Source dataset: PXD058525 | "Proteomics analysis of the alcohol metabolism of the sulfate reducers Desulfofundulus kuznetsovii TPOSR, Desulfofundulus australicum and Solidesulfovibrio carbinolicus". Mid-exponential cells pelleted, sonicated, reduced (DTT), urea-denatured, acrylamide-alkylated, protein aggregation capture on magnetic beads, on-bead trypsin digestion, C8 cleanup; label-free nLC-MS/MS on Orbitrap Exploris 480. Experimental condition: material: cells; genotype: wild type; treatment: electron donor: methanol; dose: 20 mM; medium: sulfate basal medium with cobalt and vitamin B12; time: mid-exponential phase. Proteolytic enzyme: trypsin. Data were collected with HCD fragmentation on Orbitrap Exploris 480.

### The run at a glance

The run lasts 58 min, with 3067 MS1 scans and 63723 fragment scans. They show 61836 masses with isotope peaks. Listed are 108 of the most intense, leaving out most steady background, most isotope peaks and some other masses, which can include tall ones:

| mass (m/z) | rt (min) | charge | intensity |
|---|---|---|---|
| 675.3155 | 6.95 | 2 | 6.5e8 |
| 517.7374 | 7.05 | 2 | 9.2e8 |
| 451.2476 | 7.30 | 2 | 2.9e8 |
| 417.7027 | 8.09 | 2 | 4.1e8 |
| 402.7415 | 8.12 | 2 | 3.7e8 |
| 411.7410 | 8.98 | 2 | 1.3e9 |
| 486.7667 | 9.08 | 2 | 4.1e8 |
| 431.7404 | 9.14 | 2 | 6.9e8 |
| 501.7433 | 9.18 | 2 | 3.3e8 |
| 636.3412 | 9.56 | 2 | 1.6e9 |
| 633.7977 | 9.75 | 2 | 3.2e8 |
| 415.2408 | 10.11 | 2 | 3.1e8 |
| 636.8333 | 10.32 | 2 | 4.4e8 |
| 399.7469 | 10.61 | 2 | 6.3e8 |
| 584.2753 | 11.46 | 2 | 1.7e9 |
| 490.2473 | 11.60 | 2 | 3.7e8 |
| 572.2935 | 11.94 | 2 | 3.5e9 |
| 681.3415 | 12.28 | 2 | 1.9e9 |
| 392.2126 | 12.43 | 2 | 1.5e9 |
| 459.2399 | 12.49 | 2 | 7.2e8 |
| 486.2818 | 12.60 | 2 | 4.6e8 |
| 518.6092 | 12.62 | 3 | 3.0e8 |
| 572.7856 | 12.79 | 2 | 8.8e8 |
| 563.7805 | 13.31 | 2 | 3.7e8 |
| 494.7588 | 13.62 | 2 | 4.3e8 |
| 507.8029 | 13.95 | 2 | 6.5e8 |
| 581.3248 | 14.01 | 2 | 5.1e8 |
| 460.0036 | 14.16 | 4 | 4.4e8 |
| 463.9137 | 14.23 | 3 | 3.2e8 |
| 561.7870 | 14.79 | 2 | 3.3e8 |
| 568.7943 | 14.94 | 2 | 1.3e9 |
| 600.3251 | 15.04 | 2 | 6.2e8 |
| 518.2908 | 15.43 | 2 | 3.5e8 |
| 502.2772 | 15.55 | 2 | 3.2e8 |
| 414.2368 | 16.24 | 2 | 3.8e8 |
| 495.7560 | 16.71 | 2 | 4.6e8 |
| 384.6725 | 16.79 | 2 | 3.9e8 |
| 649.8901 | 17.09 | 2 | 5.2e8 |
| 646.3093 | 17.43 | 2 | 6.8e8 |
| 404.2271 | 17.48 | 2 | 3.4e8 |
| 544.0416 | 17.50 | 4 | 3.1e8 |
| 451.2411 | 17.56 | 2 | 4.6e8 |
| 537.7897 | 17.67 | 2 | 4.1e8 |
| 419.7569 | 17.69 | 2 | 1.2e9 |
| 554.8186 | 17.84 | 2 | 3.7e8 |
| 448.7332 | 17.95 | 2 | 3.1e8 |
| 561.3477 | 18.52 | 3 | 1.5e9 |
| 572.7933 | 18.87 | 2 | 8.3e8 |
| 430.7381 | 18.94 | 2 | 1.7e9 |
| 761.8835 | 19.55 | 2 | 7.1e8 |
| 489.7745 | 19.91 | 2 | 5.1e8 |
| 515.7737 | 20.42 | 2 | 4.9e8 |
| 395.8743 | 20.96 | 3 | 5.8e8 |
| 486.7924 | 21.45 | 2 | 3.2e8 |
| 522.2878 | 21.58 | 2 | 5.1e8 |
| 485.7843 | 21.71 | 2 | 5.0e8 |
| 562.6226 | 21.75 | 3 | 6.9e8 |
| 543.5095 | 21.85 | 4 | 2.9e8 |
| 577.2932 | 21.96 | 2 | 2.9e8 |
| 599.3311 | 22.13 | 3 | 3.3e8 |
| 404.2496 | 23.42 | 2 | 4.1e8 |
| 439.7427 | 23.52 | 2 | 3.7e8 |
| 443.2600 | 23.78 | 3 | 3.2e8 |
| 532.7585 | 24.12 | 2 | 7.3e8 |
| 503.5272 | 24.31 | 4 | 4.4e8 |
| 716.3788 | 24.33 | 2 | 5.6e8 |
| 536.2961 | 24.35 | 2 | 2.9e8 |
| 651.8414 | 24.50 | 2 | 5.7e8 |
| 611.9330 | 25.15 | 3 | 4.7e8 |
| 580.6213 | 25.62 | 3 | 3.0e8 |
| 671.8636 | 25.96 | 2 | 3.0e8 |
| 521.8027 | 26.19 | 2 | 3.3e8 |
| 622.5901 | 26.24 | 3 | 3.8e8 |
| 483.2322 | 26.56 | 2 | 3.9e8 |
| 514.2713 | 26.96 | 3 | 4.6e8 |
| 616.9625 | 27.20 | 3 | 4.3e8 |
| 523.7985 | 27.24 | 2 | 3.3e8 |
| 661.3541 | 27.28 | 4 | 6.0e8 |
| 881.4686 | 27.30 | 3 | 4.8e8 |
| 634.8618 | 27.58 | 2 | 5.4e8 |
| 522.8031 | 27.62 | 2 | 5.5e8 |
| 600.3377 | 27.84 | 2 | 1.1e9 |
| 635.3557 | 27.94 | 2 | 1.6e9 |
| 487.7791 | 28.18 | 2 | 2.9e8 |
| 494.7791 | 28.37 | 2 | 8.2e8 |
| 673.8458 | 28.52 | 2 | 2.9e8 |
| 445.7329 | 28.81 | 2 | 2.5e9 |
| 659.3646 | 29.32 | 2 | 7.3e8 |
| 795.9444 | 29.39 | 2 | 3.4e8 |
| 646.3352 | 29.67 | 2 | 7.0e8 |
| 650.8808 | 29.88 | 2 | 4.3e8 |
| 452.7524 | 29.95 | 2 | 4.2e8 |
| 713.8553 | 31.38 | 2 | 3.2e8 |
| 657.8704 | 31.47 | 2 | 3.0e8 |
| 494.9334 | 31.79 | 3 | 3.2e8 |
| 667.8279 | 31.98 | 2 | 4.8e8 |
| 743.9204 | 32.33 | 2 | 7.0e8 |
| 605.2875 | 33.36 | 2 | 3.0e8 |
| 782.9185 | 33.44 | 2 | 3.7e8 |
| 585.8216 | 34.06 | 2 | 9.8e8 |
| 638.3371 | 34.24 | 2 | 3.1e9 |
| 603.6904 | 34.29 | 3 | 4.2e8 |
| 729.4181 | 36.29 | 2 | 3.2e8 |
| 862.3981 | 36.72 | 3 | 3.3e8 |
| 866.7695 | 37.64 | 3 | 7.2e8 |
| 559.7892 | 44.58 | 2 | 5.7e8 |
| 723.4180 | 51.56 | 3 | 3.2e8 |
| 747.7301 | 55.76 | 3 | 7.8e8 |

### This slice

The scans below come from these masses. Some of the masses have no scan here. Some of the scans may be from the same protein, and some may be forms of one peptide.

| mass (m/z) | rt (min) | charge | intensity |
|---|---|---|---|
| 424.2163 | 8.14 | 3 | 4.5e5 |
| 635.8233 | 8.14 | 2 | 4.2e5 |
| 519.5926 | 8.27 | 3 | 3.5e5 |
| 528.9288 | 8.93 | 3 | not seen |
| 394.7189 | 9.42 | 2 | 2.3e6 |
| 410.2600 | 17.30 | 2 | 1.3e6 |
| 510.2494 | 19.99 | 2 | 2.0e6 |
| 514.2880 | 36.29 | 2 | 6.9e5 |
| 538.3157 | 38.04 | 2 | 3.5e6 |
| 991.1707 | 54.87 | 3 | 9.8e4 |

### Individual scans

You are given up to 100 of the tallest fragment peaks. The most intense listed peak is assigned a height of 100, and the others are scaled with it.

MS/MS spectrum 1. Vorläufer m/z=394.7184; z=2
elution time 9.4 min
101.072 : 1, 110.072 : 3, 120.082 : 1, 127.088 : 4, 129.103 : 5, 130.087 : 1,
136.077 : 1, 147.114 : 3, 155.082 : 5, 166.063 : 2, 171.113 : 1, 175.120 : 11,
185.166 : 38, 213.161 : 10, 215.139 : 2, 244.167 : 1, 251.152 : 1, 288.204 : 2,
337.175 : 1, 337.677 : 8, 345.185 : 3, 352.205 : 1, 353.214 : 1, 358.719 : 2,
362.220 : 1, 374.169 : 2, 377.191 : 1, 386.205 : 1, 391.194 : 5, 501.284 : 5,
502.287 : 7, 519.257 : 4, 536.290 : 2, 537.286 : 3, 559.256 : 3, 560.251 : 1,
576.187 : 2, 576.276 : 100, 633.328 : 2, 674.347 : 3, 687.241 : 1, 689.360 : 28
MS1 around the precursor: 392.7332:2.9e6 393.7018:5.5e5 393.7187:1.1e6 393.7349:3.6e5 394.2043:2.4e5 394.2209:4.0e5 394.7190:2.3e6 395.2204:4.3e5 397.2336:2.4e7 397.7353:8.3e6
Sequences that fit: {"VLGQTDR": "95%"}
Matched peaks: y1 at 175.120; y3 at 391.194; y4 at 519.257; y5 at 576.276; y6 at 689.360; y6^2 at 345.185; b2 at 213.161; y3-NH3 at 374.169; y5-NH3 at 559.256; a2 at 185.166; p-NH3^2 at 386.205; internal-LG at 171.113; immonium Q at 101.072

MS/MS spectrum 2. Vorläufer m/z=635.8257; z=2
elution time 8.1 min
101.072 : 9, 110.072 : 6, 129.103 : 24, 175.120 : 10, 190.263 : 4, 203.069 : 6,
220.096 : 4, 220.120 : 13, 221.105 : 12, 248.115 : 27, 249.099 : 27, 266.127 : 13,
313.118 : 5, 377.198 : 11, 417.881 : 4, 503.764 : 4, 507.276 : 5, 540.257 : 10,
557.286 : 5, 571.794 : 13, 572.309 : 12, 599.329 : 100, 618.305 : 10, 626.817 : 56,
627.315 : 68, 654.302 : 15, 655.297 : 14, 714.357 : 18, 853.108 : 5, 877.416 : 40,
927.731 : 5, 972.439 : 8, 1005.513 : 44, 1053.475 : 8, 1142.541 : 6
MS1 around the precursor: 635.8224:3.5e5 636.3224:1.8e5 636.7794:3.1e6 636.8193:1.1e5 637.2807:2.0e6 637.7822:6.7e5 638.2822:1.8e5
Sequences that fit: {"QHKYDPNNVR": "99%"}
Matched peaks: y1 at 175.120; y5 at 599.329; y6 at 714.357; y7 at 877.416; y8 at 1005.513; y9^2 at 571.794; b2 at 266.127; b4 at 557.286; b2-H2O at 248.115; b2-NH3 at 249.099; b3-NH3 at 377.198; b4-NH3 at 540.257; b5-H2O at 654.302; a1 at 101.072; p-H2O^2 at 626.817; p-NH3^2 at 627.315; immonium H at 110.072

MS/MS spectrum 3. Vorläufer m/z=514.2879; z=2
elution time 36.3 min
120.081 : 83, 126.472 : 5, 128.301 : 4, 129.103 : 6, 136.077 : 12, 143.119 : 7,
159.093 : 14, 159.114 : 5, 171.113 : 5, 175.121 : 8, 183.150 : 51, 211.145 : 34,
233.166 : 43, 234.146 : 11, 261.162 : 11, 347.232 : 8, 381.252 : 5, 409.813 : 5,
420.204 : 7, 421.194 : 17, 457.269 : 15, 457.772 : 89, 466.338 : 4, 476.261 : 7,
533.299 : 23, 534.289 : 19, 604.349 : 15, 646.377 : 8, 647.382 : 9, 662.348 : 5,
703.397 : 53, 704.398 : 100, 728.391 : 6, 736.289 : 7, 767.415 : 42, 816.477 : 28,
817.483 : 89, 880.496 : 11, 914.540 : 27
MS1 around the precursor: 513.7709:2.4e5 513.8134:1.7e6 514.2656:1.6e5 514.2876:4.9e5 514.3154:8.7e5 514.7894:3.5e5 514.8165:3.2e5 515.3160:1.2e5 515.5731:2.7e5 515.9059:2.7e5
Sequences that fit: {"FLYAWLSK": "99%"}
Matched peaks: y2 at 234.146; y3 at 347.232; y5 at 604.349; y6 at 767.415; y7 at 880.496; b2 at 261.162; y1-H2O at 129.103; a2 at 233.166; immonium F at 120.081; immonium Y at 136.077; immonium W at 159.093
Further peaks fit a co-eluting peptide: LPLGLLNMR (2+, m/z 513.81): y1 at 175.121; b2 at 211.145; b4 at 381.252; y3 at 420.204; y5 at 646.377; y6 at 703.397; y7 at 816.477

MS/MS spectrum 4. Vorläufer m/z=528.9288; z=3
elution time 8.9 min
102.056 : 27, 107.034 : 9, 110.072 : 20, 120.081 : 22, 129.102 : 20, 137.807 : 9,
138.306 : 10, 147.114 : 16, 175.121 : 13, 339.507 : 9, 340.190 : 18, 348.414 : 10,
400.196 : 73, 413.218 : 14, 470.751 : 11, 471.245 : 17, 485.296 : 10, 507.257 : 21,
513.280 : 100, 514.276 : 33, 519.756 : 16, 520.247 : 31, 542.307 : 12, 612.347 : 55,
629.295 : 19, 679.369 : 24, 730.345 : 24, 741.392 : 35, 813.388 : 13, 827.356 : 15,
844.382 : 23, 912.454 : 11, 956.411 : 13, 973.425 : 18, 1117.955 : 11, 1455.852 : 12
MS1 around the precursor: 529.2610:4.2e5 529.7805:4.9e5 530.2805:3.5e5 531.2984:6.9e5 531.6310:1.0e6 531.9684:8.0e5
Sequences that fit: {"RNEIVENTDTHEK": "99%"}
Matched peaks: y1 at 147.114; y3 at 413.218; y5 at 629.295; y6 at 730.345; y7 at 844.382; y8 at 973.425; b3 at 400.196; b4 at 513.280; b5 at 612.347; b6 at 741.392; y1-H2O at 129.102; y7-NH3 at 827.356; y8-NH3 at 956.411; internal-EIVE at 471.245; immonium E at 102.056; immonium H at 110.072

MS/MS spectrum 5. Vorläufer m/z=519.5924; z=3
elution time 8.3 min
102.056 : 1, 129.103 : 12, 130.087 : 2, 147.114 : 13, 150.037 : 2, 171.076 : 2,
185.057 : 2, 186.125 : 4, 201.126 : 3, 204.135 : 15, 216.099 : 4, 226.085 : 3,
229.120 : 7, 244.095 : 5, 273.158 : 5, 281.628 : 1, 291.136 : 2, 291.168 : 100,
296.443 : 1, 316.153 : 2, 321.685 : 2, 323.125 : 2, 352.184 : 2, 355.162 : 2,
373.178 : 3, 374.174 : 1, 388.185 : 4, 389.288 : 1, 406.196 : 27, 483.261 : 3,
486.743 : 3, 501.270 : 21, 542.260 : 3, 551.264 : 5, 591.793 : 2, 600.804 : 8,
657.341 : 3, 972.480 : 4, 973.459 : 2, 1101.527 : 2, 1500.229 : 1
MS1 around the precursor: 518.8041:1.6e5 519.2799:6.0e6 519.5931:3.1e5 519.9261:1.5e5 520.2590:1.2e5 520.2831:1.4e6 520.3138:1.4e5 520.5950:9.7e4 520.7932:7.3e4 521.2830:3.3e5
Sequences that fit: {"NEIVENTDTHEKK": "99%"}
Matched peaks: y1 at 147.114; y5^2 at 321.685; y8 at 972.480; y8^2 at 486.743; y9 at 1101.527; y9^2 at 551.264; y10^2 at 600.804; y11^2 at 657.341; b2 at 244.095; y1-H2O at 129.103; y1-NH3 at 130.087; y9-H2O^2 at 542.260; y10-H2O^2 at 591.793; b2-H2O at 226.085; a2 at 216.099; immonium E at 102.056

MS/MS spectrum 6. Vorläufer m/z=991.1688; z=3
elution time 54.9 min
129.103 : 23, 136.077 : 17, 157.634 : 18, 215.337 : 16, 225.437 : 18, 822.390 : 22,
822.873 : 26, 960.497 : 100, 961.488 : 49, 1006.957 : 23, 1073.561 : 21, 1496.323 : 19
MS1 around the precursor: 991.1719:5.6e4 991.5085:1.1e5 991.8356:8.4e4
Sequences that fit: {"TRFSETDVTSLENYAALLPTILDMDR": "60%"}
Matched peaks: y8 at 960.497; y9 at 1073.561; b14^2 at 822.390; immonium Y at 136.077

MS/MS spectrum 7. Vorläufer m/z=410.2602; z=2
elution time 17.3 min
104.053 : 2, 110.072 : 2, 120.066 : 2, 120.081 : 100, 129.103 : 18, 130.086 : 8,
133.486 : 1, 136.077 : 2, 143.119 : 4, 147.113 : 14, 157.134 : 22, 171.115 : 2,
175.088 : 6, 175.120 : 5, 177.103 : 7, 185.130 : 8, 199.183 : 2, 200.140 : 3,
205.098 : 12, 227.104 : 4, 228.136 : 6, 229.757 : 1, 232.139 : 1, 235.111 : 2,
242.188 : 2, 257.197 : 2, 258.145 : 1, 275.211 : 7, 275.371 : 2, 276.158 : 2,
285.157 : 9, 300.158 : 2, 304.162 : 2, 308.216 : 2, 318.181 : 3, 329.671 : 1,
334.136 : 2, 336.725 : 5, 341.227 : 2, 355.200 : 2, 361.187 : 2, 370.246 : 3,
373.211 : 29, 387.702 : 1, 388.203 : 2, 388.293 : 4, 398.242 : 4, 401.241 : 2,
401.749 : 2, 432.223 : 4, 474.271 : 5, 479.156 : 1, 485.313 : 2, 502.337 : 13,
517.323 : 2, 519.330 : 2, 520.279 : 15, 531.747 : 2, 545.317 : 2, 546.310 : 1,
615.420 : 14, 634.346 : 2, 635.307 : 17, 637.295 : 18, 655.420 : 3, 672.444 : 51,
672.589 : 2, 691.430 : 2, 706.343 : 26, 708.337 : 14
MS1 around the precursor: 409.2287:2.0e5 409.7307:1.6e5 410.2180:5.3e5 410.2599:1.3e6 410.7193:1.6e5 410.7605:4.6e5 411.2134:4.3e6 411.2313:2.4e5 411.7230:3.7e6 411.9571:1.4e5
Sequences that fit: {"FGLNIKK": "99%"}
Matched peaks: y1 at 147.113; y2 at 275.211; y3 at 388.293; y4 at 502.337; y5 at 615.420; y5^2 at 308.216; y6 at 672.444; y6^2 at 336.725; b2 at 205.098; b3 at 318.181; b4 at 432.223; b5 at 545.317; y1-H2O at 129.103; y1-NH3 at 130.086; y2-H2O at 257.197; y4-NH3 at 485.313; y6-NH3 at 655.420; a2 at 177.103; p-NH3^2 at 401.749; internal-GL-CO at 143.119; internal-GL at 171.115; internal-LN-CO at 200.140; internal-LN at 228.136; internal-IK at 242.188; internal-GLN at 285.157; internal-GLNI at 398.242; immonium F at 120.081
Further peaks fit a co-eluting peptide: LADFPEK (2+, m/z 410.22): b2 at 185.130; y2 at 276.158; b3 at 300.158; y3 at 373.211; y4 at 520.279; y5 at 635.307; y6 at 706.343

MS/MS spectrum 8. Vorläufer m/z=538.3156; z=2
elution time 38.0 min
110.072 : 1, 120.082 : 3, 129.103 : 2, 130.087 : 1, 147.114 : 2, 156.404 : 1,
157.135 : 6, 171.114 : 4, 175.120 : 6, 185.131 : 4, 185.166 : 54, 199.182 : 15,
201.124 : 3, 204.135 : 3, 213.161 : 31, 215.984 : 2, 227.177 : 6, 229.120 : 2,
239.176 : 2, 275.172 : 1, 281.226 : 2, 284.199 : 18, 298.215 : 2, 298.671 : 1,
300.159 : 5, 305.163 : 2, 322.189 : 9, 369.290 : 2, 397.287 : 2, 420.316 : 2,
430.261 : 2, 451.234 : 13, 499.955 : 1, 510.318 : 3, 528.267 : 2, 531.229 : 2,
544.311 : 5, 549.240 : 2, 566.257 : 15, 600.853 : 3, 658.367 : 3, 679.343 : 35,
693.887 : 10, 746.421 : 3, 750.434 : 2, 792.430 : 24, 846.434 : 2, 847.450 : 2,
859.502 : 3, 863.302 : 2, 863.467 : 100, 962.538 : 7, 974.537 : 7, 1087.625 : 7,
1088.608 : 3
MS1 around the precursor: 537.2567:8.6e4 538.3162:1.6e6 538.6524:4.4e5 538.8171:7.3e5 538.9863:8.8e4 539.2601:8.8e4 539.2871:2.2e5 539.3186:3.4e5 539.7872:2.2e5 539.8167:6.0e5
Sequences that fit: {"LVALLDEFR": "99%"}
Matched peaks: y1 at 175.120; y2 at 322.189; y3 at 451.234; y4 at 566.257; y5 at 679.343; y6 at 792.430; y7 at 863.467; y8 at 962.538; b2 at 213.161; b3 at 284.199; b4 at 397.287; y2-NH3 at 305.163; y4-NH3 at 549.240; y7-NH3 at 846.434; a2 at 185.166; a4 at 369.290; internal-AL-CO at 157.135; internal-VA at 171.114; internal-AL at 185.131; internal-LL-CO at 199.182; internal-LD-CO at 201.124; internal-LL at 227.177; internal-LD at 229.120; internal-ALL at 298.215; immonium F at 120.082

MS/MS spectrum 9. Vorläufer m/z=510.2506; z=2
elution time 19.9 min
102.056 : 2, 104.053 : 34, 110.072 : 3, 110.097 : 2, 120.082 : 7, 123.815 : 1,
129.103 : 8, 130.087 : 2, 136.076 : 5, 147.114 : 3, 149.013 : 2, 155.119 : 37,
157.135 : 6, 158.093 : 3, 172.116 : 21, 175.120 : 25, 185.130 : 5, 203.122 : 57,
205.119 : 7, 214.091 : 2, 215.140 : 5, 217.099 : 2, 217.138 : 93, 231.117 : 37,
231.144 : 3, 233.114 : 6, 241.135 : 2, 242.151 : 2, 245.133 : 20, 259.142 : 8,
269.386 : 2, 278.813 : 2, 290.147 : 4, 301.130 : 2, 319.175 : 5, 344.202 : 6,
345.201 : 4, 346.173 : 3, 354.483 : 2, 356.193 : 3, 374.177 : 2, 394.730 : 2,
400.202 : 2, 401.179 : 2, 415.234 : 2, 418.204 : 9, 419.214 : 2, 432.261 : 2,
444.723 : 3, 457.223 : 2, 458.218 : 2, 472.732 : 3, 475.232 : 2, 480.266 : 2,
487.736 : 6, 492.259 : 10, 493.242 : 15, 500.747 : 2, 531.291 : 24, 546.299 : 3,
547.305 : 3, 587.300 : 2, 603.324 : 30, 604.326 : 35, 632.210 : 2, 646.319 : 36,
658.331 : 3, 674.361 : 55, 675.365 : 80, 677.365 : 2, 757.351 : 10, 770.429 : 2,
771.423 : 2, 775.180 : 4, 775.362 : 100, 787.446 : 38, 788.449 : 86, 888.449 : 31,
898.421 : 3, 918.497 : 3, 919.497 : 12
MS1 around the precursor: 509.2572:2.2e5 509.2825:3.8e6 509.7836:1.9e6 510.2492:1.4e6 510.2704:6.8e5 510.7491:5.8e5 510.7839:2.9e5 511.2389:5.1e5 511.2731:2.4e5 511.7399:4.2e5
Sequences that fit: {"MLEDLQDR": "99%"}
Matched peaks: y1 at 175.120; y2 at 290.147; y3 at 418.204; y4 at 531.291; y5 at 646.319; y6 at 775.362; y7 at 888.449; y7^2 at 444.723; b2 at 245.133; b3 at 374.177; y1-NH3 at 158.093; y3-NH3 at 401.179; y6-H2O at 757.351; a2 at 217.138; immonium E at 102.056; immonium M at 104.053
Further peaks fit a co-eluting peptide: VMIAGNIGSR (2+, m/z 509.28): b2 at 231.117; y3 at 319.175; b3 at 344.202; y4 at 432.261; y5 at 546.299; y6 at 603.324; y7 at 674.361; y8 at 787.446

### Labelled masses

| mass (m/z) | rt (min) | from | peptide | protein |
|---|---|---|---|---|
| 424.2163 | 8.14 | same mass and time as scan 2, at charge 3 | QHKYDPNNVR | Uncharacterized protein (A0A4P6I0J3) |
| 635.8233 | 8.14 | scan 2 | QHKYDPNNVR | Uncharacterized protein (A0A4P6I0J3) |
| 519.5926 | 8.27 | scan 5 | NEIVENTDTHEKK | Uncharacterized protein (A0A4P6I0J3) |
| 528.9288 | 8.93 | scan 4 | RNEIVENTDTHEK | Uncharacterized protein (A0A4P6I0J3) |
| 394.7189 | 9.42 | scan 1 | VLGQTDR | Uncharacterized protein (A0A4P6I0J3) |
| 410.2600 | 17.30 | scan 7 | FGLNIKK | Uncharacterized protein (A0A4P6I0J3) |
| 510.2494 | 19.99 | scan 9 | MLEDLQDR | Uncharacterized protein (A0A4P6I0J3) |
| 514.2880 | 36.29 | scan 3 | FLYAWLSK | Uncharacterized protein (A0A4P6I0J3) |
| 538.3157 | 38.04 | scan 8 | LVALLDEFR | Uncharacterized protein (A0A4P6I0J3) |
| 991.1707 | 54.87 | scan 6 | TRFSETDVTSLENYAALLPTILDMDR (uncertain) | Uncharacterized protein (A0A4P6I0J3), if the peptide is right |

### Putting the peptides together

- Scans 1, 2, 3, 4, 5, 7, 8 and 9: 8 peptides of Uncharacterized protein (C3Y92_08345, A0A4P6I0J3, Solidesulfovibrio carbinolicus). These scans cover residues 207-213, 267-273, 331-340, 393-406, 409-416, 474-481 and 558-566 of its 585 residues. Scan 6 may belong here too.